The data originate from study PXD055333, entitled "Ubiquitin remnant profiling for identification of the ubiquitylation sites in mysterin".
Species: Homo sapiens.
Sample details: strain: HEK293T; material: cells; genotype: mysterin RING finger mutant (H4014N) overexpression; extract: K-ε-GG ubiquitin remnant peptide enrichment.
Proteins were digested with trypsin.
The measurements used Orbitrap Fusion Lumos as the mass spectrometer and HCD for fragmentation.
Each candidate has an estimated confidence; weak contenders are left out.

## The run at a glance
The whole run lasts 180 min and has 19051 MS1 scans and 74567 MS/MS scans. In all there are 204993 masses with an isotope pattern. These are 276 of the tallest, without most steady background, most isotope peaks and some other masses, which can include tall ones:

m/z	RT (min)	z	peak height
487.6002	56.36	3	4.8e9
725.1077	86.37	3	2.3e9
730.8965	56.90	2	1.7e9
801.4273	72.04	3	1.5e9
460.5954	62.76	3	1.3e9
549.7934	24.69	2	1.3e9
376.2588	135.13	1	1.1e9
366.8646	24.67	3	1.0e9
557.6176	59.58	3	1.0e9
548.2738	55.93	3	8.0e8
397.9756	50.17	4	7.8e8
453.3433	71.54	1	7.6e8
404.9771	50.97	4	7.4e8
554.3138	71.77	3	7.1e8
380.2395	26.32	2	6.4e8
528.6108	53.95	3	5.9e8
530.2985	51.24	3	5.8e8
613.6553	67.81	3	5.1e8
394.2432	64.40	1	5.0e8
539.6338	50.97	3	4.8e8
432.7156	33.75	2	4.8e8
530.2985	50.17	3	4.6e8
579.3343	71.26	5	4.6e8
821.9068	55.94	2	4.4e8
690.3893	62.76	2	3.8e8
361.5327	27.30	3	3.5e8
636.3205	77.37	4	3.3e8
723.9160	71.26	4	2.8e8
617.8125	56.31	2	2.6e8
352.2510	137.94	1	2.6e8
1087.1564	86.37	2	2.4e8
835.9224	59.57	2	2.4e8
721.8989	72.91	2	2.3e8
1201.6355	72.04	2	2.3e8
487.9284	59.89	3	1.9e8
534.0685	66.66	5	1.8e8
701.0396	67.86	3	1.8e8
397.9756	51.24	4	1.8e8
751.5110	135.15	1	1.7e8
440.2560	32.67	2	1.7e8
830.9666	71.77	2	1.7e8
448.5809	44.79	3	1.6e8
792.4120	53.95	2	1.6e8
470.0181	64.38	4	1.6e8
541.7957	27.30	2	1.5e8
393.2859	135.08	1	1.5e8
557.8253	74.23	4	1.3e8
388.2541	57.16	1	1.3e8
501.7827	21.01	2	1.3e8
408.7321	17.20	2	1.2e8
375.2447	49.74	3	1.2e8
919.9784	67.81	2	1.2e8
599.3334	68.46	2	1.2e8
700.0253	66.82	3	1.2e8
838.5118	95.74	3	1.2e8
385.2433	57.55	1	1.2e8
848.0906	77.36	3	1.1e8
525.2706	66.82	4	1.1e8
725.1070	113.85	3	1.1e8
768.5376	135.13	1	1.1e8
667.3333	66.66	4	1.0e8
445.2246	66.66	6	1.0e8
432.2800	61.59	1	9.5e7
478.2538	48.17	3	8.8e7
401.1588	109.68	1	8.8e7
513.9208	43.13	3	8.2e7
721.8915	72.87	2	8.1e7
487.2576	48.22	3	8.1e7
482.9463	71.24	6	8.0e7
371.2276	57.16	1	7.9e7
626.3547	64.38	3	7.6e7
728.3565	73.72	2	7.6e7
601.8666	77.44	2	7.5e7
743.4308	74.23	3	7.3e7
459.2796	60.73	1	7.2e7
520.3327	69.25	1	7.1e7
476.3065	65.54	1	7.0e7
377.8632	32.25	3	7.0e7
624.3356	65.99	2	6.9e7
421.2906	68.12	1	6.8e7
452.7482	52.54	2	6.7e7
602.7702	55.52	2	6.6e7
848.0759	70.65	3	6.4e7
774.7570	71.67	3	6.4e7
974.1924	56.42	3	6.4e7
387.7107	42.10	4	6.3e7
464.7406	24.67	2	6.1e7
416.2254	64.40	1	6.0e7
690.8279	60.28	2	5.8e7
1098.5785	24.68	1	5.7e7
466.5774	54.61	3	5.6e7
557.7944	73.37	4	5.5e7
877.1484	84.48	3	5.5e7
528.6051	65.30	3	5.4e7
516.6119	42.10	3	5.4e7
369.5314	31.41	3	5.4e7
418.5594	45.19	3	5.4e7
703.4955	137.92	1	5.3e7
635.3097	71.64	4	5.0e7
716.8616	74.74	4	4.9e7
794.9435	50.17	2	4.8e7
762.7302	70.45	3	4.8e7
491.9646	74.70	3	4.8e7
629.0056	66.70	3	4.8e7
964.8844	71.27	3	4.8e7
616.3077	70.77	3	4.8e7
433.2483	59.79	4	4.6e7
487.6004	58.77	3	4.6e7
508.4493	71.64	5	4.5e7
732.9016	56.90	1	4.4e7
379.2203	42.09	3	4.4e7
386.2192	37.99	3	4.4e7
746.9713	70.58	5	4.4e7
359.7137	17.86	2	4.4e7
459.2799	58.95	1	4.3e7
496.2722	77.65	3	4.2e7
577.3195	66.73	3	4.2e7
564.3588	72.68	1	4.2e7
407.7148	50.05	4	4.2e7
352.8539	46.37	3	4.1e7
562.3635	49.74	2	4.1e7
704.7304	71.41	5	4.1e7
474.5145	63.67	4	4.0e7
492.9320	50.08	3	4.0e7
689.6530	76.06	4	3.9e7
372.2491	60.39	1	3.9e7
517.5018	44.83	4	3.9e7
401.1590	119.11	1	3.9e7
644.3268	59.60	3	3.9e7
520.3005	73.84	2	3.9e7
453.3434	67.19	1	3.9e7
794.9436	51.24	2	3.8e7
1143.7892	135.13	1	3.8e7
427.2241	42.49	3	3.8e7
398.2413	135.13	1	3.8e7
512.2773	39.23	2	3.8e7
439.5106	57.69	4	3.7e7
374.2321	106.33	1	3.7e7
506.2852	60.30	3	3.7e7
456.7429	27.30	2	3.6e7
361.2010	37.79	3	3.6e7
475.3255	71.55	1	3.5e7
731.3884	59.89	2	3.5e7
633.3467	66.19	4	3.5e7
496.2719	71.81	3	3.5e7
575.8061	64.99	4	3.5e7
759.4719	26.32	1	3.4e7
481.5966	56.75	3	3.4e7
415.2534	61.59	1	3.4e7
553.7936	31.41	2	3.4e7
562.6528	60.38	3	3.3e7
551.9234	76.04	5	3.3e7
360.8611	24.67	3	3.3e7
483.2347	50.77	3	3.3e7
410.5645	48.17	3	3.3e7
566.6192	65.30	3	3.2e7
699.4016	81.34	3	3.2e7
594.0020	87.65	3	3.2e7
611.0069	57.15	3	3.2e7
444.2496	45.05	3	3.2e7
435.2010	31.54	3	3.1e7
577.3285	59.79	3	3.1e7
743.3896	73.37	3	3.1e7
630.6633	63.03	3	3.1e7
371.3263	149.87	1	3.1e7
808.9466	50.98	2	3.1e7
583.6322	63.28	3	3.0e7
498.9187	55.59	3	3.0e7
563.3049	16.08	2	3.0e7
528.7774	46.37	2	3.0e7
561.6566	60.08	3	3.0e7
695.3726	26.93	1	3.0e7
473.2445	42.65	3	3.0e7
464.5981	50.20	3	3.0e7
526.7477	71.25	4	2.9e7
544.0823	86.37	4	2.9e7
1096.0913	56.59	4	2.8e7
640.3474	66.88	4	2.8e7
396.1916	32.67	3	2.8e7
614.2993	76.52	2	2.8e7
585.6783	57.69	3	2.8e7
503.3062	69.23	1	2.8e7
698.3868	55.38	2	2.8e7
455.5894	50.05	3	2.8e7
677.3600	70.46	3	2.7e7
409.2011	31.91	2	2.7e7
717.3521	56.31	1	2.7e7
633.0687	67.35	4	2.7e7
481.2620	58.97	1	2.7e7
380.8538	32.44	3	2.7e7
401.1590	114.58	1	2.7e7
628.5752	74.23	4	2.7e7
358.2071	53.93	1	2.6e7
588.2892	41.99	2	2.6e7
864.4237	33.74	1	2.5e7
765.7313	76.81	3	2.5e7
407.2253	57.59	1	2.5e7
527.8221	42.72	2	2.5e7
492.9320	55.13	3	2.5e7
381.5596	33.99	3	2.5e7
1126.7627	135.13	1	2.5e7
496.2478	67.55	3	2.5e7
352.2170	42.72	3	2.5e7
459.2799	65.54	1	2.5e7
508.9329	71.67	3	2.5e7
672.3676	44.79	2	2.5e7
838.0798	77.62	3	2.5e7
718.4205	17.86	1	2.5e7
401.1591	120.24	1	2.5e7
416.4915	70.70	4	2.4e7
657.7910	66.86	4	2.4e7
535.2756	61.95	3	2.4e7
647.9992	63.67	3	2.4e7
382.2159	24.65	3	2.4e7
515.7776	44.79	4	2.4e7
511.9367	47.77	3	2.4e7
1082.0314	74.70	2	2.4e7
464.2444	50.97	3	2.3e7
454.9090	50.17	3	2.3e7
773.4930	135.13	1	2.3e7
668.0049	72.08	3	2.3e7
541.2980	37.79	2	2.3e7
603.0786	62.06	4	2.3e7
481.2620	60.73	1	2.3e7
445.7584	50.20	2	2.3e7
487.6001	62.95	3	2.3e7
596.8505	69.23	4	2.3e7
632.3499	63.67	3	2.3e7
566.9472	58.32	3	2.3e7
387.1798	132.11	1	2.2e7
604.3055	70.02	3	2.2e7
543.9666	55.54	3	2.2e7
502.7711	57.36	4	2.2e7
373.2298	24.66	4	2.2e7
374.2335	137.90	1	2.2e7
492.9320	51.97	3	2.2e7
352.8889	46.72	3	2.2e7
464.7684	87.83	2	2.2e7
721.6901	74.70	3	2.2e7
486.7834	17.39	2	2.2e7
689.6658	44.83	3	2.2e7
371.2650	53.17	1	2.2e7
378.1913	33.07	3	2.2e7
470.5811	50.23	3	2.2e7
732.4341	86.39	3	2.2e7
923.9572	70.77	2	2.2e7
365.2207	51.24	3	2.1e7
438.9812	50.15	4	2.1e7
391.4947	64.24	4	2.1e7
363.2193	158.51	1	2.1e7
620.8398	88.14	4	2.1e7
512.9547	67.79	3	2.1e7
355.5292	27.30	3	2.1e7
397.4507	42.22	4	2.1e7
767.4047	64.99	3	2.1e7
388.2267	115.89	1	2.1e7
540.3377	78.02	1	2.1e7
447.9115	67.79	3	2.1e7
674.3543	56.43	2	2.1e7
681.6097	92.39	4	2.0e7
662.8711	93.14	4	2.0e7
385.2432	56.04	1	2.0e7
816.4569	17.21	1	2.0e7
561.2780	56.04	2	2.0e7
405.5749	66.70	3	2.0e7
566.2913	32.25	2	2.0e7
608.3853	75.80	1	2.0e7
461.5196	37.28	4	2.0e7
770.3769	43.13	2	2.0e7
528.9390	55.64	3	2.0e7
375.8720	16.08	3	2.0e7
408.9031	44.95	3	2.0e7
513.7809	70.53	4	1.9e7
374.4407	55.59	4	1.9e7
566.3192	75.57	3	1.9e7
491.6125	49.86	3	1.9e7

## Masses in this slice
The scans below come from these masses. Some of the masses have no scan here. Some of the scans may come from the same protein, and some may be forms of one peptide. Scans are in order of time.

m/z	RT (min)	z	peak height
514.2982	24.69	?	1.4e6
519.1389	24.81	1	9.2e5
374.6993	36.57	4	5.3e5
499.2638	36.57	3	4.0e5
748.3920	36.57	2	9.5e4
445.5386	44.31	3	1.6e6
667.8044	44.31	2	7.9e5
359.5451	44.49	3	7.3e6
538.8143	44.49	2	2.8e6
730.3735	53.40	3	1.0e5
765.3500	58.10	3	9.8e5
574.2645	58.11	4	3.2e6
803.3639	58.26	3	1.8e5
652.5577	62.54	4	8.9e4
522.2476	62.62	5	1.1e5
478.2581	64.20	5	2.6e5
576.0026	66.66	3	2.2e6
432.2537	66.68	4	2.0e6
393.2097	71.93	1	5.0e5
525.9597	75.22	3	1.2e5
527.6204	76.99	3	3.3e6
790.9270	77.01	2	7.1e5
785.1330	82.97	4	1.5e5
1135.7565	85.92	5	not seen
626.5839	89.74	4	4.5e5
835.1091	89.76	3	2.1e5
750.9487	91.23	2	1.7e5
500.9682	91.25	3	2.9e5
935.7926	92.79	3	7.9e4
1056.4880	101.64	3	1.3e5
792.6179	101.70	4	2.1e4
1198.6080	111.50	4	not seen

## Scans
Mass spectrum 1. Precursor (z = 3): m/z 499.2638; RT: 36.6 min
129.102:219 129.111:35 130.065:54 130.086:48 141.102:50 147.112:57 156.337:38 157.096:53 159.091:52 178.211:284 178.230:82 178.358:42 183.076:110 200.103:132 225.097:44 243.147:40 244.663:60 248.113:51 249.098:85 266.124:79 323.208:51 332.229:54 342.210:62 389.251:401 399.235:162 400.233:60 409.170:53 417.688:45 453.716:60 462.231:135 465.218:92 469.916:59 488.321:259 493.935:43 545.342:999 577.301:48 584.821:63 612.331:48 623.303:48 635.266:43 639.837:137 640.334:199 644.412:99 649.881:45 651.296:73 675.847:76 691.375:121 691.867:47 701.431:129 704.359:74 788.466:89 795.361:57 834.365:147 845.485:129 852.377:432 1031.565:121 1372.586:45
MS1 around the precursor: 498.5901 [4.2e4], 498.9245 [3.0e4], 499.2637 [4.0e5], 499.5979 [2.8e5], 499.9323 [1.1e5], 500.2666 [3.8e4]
Labelled peaks:
y1 +K	147.112
y2 +K(+114.04)	389.251
y3 +V	488.321
y3++	244.663
y4 +G	545.342
y5 +V	644.412
y6 +G	701.431
y7 +S	788.466
y8 +G	845.485
y9 +W	1031.565
y10++ +H	584.821
b2 +AQ	200.103
b4 +QH	465.218
b5 +W	651.296
b7 +GS	795.361
b8 +G	852.377
y1-H2O	129.102
y1-NH3	130.086
y11-H2O++	639.837
y11-NH3++	640.334
y12-NH3++	704.359
b2-NH3	183.076
b8-H2O	834.365
b8-H2O++	417.688
a5	623.303
internal-GV	157.096
internal-QH	266.124
internal-GVK(+114.04)	399.235
immonium W	159.091
Rank 1: AQQHWGSGVGVK(+114.04)K
Assignment confidence: firm, 99%

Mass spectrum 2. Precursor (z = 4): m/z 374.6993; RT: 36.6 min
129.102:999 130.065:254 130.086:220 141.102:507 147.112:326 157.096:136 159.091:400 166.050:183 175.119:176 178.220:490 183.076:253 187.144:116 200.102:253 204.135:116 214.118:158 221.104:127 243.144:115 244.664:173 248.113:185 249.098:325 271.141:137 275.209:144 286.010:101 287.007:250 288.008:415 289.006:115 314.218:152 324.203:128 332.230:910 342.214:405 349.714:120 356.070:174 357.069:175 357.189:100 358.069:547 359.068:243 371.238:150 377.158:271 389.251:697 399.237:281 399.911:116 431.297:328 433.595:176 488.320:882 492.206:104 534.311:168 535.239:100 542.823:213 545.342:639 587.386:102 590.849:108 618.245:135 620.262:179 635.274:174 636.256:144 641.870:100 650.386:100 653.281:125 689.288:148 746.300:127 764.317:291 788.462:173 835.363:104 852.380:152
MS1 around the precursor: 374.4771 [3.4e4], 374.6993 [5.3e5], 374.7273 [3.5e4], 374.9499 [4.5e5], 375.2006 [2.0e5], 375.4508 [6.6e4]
The same neutral mass as scan 1, at another charge and at about the same time. Recurring here: scan 1's b2, b8, y1, y2, y3, y3++, y4 and y7.
Labelled peaks:
y1 +K	147.112
y2 +K(+114.04)	389.251
y3 +V	488.320
y3++	244.664
y4 +G	545.342
y7 +SGV	788.462
b2 +AQ	200.102
b8	852.380
y1-H2O	129.102
y1-NH3	130.086
y2-H2O	371.238
b2-NH3	183.076
b8-NH3	835.363
internal-GVG	214.118
internal-GVK(+114.04)	399.237
immonium W	159.091
Rank 1: AQQHWGSGVGVK(+114.04)K
Assignment confidence: firm, 99%

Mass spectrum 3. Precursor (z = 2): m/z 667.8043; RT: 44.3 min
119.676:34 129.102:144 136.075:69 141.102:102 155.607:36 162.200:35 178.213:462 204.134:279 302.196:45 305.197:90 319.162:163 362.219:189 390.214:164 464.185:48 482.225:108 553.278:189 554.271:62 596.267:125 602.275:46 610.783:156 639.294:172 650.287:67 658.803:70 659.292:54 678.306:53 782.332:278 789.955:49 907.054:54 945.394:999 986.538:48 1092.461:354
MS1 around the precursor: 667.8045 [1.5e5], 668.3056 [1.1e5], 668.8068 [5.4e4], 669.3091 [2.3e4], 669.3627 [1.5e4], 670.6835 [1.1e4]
Labelled peaks:
y2 +GK	204.134
y3 +D	319.162
y4 +Y	482.225
y5 +N	596.267
y7 +DA	782.332
y8 +Y	945.394
y9 +F	1092.461
b2 +K(+114.04)F	390.214
b3 +Y	553.278
y1-H2O	129.102
b4-H2O	650.287
a2	362.219
parent-H2O++	658.803
parent-NH3++	659.292
immonium Y	136.075
Rank 1: K(+114.04)FYDANYDGK
Assignment confidence: firm, 99%

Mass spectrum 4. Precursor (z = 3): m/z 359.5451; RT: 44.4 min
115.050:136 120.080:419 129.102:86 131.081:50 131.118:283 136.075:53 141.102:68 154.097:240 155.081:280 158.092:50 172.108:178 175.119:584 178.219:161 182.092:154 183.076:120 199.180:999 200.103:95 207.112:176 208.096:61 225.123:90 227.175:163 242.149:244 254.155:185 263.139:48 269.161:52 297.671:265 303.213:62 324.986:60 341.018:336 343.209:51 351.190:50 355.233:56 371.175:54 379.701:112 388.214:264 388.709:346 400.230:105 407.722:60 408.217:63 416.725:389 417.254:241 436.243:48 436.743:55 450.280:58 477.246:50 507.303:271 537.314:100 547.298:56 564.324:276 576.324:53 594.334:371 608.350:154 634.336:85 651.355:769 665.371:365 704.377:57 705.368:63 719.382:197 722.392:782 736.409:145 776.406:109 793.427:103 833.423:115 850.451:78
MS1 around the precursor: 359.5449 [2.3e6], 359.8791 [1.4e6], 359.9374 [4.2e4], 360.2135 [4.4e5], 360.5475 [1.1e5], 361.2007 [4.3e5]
Labelled peaks:
y1 +R	175.119
y2 +K(+114.04)	417.254
y3 +F	564.324
y4 +S	651.355
y5 +A	722.392
y6 +Q	850.451
b2 +LL	227.175
b3 +Q	355.233
y1-NH3	158.092
y2-NH3	400.230
y3-NH3	547.298
y4-NH3	634.336
y5-H2O	704.377
y5-NH3	705.368
y6-NH3	833.423
y6-H2O++	416.725
a2	199.180
internal-QA-CO	172.108
internal-QA	200.103
internal-LQ	242.149
internal-SFK(+114.04)	477.246
immonium F	120.080
Rank 1: LLQASFK(+114.04)R
Assignment confidence: firm, 99%

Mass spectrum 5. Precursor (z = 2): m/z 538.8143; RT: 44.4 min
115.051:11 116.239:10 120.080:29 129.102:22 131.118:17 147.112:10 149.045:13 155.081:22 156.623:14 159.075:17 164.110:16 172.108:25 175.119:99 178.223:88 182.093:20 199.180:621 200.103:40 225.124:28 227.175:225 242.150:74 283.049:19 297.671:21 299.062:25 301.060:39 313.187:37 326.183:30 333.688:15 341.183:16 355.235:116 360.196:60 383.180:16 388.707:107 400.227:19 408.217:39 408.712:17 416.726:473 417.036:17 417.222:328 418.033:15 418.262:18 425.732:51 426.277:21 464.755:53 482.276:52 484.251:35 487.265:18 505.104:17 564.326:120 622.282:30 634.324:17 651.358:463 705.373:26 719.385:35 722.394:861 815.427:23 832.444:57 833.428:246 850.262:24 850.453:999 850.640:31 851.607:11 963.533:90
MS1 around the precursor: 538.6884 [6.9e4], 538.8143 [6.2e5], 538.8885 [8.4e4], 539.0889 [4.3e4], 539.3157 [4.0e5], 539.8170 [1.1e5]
The same neutral mass as scan 4, in a different charge state and at about the same time. The peaks in common include scan 4's b2, b3, y1, y3, y4, y5 and y6.
Labelled peaks:
y1 +R	175.119
y3 +FK(+114.04)	564.326
y4 +S	651.358
y4++	326.183
y5 +A	722.394
y6 +Q	850.453
y6++	425.732
y7 +L	963.533
y7++	482.276
b2 +LL	227.175
b3 +Q	355.235
y2-NH3	400.227
y4-NH3	634.324
y5-NH3	705.373
y6-H2O	832.444
y6-NH3	833.428
y6-H2O++	416.726
y6-NH3++	417.222
a2	199.180
internal-AS	159.075
internal-QA-CO	172.108
internal-QA	200.103
internal-LQ	242.150
internal-LQA	313.187
immonium F	120.080
Rank 1: LLQASFK(+114.04)R
Assignment confidence: firm, 99%

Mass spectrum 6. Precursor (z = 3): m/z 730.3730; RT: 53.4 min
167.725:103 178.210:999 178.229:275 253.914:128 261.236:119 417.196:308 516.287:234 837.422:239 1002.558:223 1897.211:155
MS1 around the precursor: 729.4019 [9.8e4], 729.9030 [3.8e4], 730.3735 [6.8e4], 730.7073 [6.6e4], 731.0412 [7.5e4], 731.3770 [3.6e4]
Labelled peaks:
y4	516.287
b6++	417.196
b13++	837.422
Rank 1: FRREEDAEK(+114.04)AVIDLNNR
Assignment confidence: tentative, 60%
Could also be: another sequence or form - tentative, 40%

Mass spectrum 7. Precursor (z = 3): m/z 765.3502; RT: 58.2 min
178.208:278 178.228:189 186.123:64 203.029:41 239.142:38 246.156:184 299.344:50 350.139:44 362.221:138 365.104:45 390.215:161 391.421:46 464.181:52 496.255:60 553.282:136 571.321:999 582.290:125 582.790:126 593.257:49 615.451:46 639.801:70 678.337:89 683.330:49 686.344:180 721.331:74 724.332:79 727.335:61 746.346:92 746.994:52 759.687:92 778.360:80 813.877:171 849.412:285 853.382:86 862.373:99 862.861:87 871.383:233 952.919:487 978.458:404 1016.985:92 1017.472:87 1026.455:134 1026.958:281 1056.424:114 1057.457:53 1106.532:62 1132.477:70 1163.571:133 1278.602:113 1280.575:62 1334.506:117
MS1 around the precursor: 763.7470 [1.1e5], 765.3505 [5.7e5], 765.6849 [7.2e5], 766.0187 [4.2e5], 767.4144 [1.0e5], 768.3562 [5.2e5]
Compared with scan 3, this peptide measures about 959.43 Da heavier. The peaks in common include scan 3's b2 and b3. Shifted by that mass: that scan's y2 to 1163.571 (y10 here), y3 to 1278.602 (y11 here).
Labelled peaks:
y2 +AR	246.156
y5 +PVE	571.321
y6 +D	686.344
y7 +Y	849.412
y8 +E	978.458
y9 +K	1106.532
y10 +G	1163.571
y10++	582.290
y11 +D	1278.602
y11++	639.801
y12++ +Y	721.331
y13++ +N	778.360
y14++ +A	813.877
y15++ +D	871.383
y16++ +Y	952.919
y17++ +F	1026.455
b2 +K(+114.04)F	390.215
b3 +Y	553.282
b6 +DAN	853.382
b13++	862.373
y15-NH3++	862.861
a2	362.221
parent-NH3+++	759.687
internal-GK	186.123
internal-YDAN	464.181
y10++ M+1	582.790
y17++ M+1	1026.958
Rank 1: K(+114.04)FYDANYDGKEYDPVEAR
Assignment confidence: firm, 99%

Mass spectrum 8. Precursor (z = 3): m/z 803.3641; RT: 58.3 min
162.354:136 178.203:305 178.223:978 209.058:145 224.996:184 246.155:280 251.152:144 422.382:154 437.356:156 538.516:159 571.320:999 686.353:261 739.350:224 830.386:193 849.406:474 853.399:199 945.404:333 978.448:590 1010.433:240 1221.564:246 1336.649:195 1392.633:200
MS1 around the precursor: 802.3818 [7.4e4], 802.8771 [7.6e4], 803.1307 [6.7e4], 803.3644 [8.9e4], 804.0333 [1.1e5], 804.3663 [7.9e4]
Labelled peaks:
y2 +AR	246.155
y5 +PVE	571.320
y6 +D	686.353
y7 +Y	849.406
y8 +E	978.448
y11 +DGK(+114.04)	1392.633
b5	739.350
Rank 1: K(+114.04)FYDANYDGK(+114.04)EYDPVEAR
Assignment confidence: speculative, 35%
Could also be: another sequence or form - fair, 65%

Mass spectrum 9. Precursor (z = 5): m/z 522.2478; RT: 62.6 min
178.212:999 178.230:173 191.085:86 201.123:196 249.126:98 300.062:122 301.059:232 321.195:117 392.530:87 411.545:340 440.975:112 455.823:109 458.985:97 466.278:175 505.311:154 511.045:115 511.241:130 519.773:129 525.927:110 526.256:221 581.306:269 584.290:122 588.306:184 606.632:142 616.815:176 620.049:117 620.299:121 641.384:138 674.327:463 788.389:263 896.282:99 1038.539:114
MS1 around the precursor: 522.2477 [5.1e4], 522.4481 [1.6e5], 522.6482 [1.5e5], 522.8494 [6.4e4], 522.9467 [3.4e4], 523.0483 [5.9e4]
Labelled peaks:
y3 +KYR	466.278
y4 +D	581.306
y8	1038.539
y8++	519.773
y9++ +H	588.306
y10++ +G	616.815
y10+++	411.545
y11++ +D	674.327
y13++ +DI	788.389
y13+++	525.927
y14+++ +K(+114.04)	606.632
a2	191.085
Rank 1: SMHEFSAK(+114.04)DIDGHMVNLDKYR
Assignment confidence: good, 90%

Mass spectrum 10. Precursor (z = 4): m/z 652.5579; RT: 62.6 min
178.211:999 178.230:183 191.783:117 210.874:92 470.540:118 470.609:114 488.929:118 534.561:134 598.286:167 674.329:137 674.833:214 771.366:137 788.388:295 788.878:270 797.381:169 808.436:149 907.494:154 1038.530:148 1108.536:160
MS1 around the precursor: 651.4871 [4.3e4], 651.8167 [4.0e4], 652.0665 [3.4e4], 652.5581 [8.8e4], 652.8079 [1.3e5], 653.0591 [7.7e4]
Same neutral mass as scan 9, in a different charge state and at about the same time. The peaks in common include scan 9's y8, y11++ and y13++.
Labelled peaks:
y6	808.436
y7 +V	907.494
y8 +M	1038.530
y11++ +DGH	674.329
y13++ +DI	788.388
y11++ M+1	674.833
Rank 1: SMHEFSAK(+114.04)DIDGHMVNLDKYR
Assignment confidence: good, 90%

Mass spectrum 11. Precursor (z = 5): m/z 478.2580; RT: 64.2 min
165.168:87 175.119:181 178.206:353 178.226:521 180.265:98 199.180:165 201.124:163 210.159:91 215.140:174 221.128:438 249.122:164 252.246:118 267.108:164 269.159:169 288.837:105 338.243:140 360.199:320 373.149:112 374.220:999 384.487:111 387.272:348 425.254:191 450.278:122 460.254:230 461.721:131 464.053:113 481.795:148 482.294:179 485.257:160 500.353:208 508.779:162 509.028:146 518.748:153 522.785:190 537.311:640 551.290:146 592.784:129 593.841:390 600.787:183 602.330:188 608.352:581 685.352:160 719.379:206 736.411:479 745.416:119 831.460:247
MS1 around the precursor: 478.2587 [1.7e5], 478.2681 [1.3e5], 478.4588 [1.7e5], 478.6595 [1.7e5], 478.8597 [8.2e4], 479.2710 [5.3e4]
Labelled peaks:
y1 +R	175.119
y3 +FK	450.278
y4 +S	537.311
y4++	269.159
y5 +A	608.352
y6 +Q	736.411
y7++ +L	425.254
y8++ +L	481.795
b7++	461.721
b8++ +N	518.748
b12+++	551.290
y6-NH3	719.379
y6-NH3++	360.199
a2	215.140
y8++ M+1	482.294
Rank 1: LEHEYIHNFK(+114.04)LLQASFKR
Assignment confidence: firm, 99%

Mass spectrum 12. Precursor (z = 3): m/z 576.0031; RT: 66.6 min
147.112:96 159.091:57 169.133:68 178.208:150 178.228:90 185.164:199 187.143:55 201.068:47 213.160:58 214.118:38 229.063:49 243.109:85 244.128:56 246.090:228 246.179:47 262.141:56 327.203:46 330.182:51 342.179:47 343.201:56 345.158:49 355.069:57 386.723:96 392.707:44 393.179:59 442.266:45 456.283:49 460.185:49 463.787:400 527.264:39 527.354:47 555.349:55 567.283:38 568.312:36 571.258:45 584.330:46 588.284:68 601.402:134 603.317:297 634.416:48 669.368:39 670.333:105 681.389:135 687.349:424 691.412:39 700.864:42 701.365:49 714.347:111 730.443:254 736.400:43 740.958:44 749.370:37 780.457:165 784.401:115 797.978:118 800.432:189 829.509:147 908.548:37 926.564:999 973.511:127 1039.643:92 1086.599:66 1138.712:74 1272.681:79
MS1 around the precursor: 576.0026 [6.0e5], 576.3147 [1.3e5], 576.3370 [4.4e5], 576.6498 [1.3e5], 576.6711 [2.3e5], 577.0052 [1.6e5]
Labelled peaks:
y1 +K	147.112
y2 +V	246.179
y4 +K(+114.04)L	601.402
y5 +E	730.443
y6 +V	829.509
y7 +P	926.564
y7++	463.787
y8 +I	1039.643
y9 +V	1138.712
y12++ +VDK	740.958
y13++ +N	797.978
b2 +MN	246.090
b3 +V	345.158
b4 +D	460.185
b5 +K	588.284
b6 +V	687.349
b7 +I	800.432
y7-H2O	908.548
b2-NH3	229.063
b5-NH3	571.258
internal-VI-CO	185.164
internal-VI	213.160
internal-NV	214.118
internal-DK	244.128
internal-VDKV	442.266
internal-DKVI	456.283
internal-PVEK(+114.04)L	681.389
internal-PVEK(+114.04)LV	780.457
Rank 1: MNVDKVIPVEK(+114.04)LVK
Assignment confidence: good, 95%

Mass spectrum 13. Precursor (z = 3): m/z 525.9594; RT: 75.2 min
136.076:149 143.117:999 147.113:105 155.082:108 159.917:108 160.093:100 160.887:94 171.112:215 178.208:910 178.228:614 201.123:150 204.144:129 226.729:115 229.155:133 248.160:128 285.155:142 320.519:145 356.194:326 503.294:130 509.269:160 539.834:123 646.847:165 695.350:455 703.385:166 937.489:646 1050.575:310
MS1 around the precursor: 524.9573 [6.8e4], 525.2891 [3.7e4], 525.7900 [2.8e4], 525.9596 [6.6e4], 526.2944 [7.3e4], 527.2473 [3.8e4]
Labelled peaks:
y1 +K	147.113
y2 +T	248.160
y4 +NF	509.269
y5 +W	695.350
y6 +K(+114.04)	937.489
y7 +I	1050.575
y10++ +GNA	646.847
y11++ +L	703.385
b2 +GI	171.112
a2	143.117
internal-LGN	285.155
internal-LGNA	356.194
Rank 1: GILGNAIK(+114.04)WNFTK
Assignment confidence: firm, 99%

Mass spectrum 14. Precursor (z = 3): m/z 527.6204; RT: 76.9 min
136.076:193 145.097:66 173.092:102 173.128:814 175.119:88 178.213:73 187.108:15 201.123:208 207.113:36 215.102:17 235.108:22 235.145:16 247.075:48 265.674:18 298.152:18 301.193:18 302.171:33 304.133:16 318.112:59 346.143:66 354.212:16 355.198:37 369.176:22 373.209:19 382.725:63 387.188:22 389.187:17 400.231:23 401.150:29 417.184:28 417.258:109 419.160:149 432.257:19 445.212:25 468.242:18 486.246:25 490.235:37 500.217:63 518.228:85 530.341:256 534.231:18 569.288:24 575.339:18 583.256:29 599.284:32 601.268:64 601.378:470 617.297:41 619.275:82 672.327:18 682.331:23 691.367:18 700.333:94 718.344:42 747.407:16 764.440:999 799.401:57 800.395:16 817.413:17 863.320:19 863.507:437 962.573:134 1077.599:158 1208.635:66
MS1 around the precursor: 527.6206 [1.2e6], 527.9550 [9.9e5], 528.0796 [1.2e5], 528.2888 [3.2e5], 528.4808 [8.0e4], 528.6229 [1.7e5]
Labelled peaks:
y1 +R	175.119
y2 +K(+114.04)	417.258
y3 +L	530.341
y3++	265.674
y4 +A	601.378
y4++	301.193
y5 +Y	764.440
y5++	382.725
y6 +V	863.507
y6++	432.257
y7 +V	962.573
y8 +D	1077.599
y9 +M	1208.635
b2 +TV	201.123
b3 +T	302.171
b4 +A	373.209
b6 +MD	619.275
b7 +V	718.344
b8 +V	817.413
y2-NH3	400.231
y5-NH3	747.407
b4-H2O	355.198
b6-H2O	601.268
b7-H2O	700.333
b8-H2O	799.401
a2	173.128
internal-TA-CO	145.097
internal-TA	173.092
internal-DV-CO	187.108
internal-YA-CO	207.113
internal-DV	215.102
internal-YA	235.108
internal-MD	247.075
internal-TAM	304.133
internal-AMD	318.112
internal-MDV	346.143
internal-TAMD	419.160
internal-MDVV	445.212
immonium Y	136.076
Rank 1: TVTAMDVVYALK(+114.04)R
Assignment confidence: firm, 99%

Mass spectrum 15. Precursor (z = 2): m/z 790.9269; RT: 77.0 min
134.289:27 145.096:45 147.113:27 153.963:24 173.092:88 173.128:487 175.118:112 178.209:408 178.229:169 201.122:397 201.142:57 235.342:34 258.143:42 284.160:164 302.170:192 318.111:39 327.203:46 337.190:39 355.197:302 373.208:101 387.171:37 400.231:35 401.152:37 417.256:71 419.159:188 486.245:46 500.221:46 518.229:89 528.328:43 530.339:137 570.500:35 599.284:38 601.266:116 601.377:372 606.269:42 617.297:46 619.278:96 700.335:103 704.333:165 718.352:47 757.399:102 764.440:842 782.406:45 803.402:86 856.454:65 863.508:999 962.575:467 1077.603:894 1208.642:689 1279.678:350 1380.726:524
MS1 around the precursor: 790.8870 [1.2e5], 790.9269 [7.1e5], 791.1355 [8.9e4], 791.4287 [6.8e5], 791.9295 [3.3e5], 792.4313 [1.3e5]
Same neutral mass as scan 14, in a different charge state and at about the same time. Recurring here: that scan's y2, y3, y4, y5, y6, y7, y8 and y9.
Labelled peaks:
y1 +R	175.118
y2 +K(+114.04)	417.256
y3 +L	530.339
y4 +A	601.377
y5 +Y	764.440
y6 +V	863.508
y7 +V	962.575
y8 +D	1077.603
y9 +M	1208.642
y10 +A	1279.678
y11 +T	1380.726
b2 +TV	201.122
b3 +T	302.170
b4 +A	373.208
b6 +MD	619.278
y2-NH3	400.231
b3-H2O	284.160
b4-H2O	355.197
b6-H2O	601.266
b7-H2O	700.335
a2	173.128
parent-NH3++	782.406
internal-TA-CO	145.096
internal-TA	173.092
internal-AMD	318.111
internal-TAMD	419.159
Rank 1: TVTAMDVVYALK(+114.04)R
Assignment confidence: firm, 99%

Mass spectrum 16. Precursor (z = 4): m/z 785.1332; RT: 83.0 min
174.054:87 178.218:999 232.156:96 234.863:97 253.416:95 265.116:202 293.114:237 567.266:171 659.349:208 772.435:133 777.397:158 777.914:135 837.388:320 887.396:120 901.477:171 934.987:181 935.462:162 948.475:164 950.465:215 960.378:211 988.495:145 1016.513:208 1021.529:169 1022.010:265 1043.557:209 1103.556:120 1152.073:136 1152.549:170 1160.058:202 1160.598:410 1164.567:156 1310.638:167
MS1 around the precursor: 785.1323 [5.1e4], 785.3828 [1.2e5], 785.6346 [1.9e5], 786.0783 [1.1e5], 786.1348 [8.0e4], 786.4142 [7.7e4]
Labelled peaks:
y6	837.388
y7 +L	950.465
y9 +PL	1160.598
y12++ +HQQ	777.397
y16++	1021.529
y18++ +NY	1160.058
b2 +YE	293.114
a2	265.116
Rank 1: YEVDQALNYFQNVHQQPLLDMK(+114.04)SSR
Assignment confidence: good, 90%

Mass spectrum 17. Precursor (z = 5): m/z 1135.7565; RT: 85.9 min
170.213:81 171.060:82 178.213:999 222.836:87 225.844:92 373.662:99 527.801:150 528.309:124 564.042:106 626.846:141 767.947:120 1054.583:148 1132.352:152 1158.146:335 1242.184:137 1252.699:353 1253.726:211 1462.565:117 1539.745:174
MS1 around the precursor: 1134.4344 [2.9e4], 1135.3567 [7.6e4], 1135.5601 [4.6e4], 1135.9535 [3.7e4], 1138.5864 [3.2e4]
Labelled peaks: none made
Rank 1: no peptide assigned

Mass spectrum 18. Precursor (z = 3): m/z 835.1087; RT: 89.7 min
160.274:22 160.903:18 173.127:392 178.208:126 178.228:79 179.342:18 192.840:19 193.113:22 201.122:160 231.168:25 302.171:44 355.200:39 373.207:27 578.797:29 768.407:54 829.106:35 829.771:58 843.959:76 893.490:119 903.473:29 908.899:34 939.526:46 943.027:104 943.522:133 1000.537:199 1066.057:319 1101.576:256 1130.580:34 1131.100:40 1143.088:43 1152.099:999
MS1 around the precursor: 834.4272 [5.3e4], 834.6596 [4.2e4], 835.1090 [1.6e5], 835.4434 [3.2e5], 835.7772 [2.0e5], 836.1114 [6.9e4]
Against scan 14, this peptide measures about 922.46 Da heavier. Shared peaks include that scan's b2, b3 and b4. Shifted by that mass, divided by the ion's charge: that scan's y5++ to 843.959 (y15++ here), y6++ to 893.490 (y16++ here).
Labelled peaks:
y15++	843.959
y16++ +V	893.490
y17++ +V	943.027
y18++ +D	1000.537
y19++ +M	1066.057
y20++ +A	1101.576
y21++ +T	1152.099
y21+++	768.407
b2 +TV	201.122
b3 +T	302.171
b4 +A	373.207
y21-H2O++	1143.088
b4-H2O	355.200
a2	173.127
parent-H2O+++	829.106
y17++ M+1	943.522
Rank 1: TVTAMDVVYALKRQGRTLYGFGG
Assignment confidence: good, 90%

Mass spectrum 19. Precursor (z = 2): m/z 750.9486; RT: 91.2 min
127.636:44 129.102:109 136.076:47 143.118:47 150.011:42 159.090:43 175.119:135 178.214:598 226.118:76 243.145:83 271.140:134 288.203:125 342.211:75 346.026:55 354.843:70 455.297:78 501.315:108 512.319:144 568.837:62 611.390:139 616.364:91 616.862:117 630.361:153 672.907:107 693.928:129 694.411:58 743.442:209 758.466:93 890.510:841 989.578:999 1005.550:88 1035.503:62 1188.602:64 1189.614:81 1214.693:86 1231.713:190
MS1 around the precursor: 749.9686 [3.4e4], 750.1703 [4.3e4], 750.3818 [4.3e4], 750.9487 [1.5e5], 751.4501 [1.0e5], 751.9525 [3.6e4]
Labelled peaks:
y1 +R	175.119
y2 +I	288.203
y4 +NV	501.315
y5 +E	630.361
y6 +L	743.442
y7 +F	890.510
y8 +V	989.578
y9 +K(+114.04)	1231.713
y9++	616.364
y10++ +L	672.907
b4	512.319
b5 +V	611.390
b6 +F	758.466
y9-NH3	1214.693
a2	129.102
internal-VLK(+114.04)	455.297
y9++ M+1	616.862
Rank 1: GVLK(+114.04)VFLENVIR
Assignment confidence: firm, 99%

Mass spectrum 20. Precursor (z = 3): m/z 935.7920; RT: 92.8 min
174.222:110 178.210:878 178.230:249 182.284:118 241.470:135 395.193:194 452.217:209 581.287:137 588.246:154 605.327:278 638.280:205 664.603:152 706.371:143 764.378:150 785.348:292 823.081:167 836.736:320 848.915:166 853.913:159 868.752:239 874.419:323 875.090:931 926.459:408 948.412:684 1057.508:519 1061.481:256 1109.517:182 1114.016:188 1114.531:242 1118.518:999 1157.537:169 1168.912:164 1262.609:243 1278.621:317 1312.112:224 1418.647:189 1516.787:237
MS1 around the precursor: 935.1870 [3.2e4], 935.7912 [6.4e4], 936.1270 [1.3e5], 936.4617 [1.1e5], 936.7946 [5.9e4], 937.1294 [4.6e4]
Labelled peaks:
y4	452.217
y6 +AD	638.280
y7 +F	785.348
y8 +Y	948.412
y10 +GI	1118.518
y23+++	874.419
internal-APPE	395.193
internal-PPEAPI	605.327
Rank 1: IAPPEAPITGYMFGK(+114.04)GIYFADMSSK
Assignment confidence: good, 90%

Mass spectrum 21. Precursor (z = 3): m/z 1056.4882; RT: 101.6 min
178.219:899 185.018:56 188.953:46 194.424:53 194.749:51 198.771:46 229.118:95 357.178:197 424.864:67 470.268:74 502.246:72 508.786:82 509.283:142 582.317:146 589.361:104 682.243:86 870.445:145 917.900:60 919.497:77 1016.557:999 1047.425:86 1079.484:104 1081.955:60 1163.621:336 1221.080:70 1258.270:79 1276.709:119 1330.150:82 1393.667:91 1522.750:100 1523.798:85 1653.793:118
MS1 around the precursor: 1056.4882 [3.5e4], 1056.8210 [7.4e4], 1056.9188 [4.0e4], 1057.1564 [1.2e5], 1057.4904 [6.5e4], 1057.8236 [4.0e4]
Labelled peaks:
y4	589.361
y7 +GC(+57.02)I	919.497
y8 +P	1016.557
y8++	508.786
y9 +F	1163.621
y9++	582.317
y10 +L	1276.709
y12 +DM	1522.750
y13 +M	1653.793
b2 +VE	229.118
b3 +Q	357.178
b4 +L	470.268
b10	1079.484
Rank 1: VEQLC(+57.02)SGAAYC(+57.02)QFMDMLFPGC(+57.02)ISLK(+114.04)K
Assignment confidence: good, 90%

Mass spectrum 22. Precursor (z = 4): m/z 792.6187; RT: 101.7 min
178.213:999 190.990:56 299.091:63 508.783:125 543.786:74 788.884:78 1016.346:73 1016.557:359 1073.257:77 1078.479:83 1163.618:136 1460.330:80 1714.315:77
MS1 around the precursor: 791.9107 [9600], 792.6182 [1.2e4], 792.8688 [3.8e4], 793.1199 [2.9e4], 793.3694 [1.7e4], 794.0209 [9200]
The same neutral mass as scan 21, in a different charge state and at about the same time. The peaks in common include scan 21's y8, y8++ and y9.
Labelled peaks:
y8	1016.557
y8++	508.783
y9 +F	1163.618
Rank 1: VEQLC(+57.02)SGAAYC(+57.02)QFMDMLFPGC(+57.02)ISLK(+114.04)K
Assignment confidence: tentative, 50%
Could also be: VEQLC(+57.02)SGAAYC(+57.02)QFMDMLFPGC(+57.02)ISLKK(+114.04) - speculative, 10%; another sequence or form - tentative, 40%

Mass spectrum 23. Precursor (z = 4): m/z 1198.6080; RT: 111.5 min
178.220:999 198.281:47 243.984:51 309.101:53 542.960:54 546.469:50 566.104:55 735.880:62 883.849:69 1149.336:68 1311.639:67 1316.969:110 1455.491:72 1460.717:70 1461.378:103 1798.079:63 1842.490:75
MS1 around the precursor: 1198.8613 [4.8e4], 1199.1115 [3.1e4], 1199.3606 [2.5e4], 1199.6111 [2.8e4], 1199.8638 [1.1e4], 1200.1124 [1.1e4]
Labelled peaks: none made
Rank 1: no reliable match

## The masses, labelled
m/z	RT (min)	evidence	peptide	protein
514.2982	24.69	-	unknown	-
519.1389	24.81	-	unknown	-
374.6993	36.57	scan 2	AQQHWGSGVGVK(+114.04)K	POLD2
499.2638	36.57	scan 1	AQQHWGSGVGVK(+114.04)K	POLD2
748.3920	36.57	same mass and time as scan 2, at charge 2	AQQHWGSGVGVK(+114.04)K	POLD2
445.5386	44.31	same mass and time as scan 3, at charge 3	K(+114.04)FYDANYDGK	MAPRE2
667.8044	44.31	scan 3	K(+114.04)FYDANYDGK	MAPRE2
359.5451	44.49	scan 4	LLQASFK(+114.04)R	MAPRE2
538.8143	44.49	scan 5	LLQASFK(+114.04)R	MAPRE2
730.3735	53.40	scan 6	FRREEDAEK(+114.04)AVIDLNNR (uncertain)	U2AF1, if the peptide is right
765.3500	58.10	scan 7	K(+114.04)FYDANYDGKEYDPVEAR	MAPRE2
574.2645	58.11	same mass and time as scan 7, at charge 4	K(+114.04)FYDANYDGKEYDPVEAR	MAPRE2
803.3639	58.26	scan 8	K(+114.04)FYDANYDGK(+114.04)EYDPVEAR (only a guess)	MAPRE2, if the peptide is right
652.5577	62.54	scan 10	SMHEFSAK(+114.04)DIDGHMVNLDKYR	GPX4
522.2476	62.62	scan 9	SMHEFSAK(+114.04)DIDGHMVNLDKYR	GPX4
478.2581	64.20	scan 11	LEHEYIHNFK(+114.04)LLQASFKR	MAPRE2
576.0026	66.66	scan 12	MNVDKVIPVEK(+114.04)LVK	MAPRE2
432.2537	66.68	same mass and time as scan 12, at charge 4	MNVDKVIPVEK(+114.04)LVK	MAPRE2
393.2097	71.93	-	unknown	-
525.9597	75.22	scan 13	GILGNAIK(+114.04)WNFTK	GPX4
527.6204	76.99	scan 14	TVTAMDVVYALK(+114.04)R	H4C1
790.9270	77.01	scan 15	TVTAMDVVYALK(+114.04)R	H4C1
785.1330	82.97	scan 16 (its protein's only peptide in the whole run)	YEVDQALNYFQNVHQQPLLDMK(+114.04)SSR	KLHL15 (rests on one peptide)
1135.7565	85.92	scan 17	unknown	-
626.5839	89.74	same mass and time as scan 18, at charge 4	TVTAMDVVYALKRQGRTLYGFGG	H4C1
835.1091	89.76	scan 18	TVTAMDVVYALKRQGRTLYGFGG	H4C1
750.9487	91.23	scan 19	GVLK(+114.04)VFLENVIR	H4C1
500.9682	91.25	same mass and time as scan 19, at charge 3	GVLK(+114.04)VFLENVIR	H4C1
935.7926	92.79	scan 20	IAPPEAPITGYMFGK(+114.04)GIYFADMSSK	PARP2
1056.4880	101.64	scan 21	VEQLC(+57.02)SGAAYC(+57.02)QFMDMLFPGC(+57.02)ISLK(+114.04)K	MAPRE2
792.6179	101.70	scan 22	VEQLC(+57.02)SGAAYC(+57.02)QFMDMLFPGC(+57.02)ISLK(+114.04)K (uncertain)	MAPRE2, if the peptide is right
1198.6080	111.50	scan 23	unknown	-

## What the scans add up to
- Scans 3, 4, 5, 7, 11, 12 and 21: 6 peptides of Microtubule-associated protein RP/EB family member 2 (MAPRE2, Q15555). These scans cover residues 78-103, 110-141 and 156-173 of its 327 residues. Scans 8 and 22 may belong here too.
- Scans 9, 10 and 13: 2 peptides of Phospholipid hydroperoxide glutathione peroxidase GPX4 (GPX4, P36969). These scans cover residues 40-60 and 155-167 of its 197 residues.
- Scans 14, 15, 18 and 19: 3 peptides of Histone H4 (H4C1, P62805). These scans cover residues 57-68 and 81-103 of its 103 residues.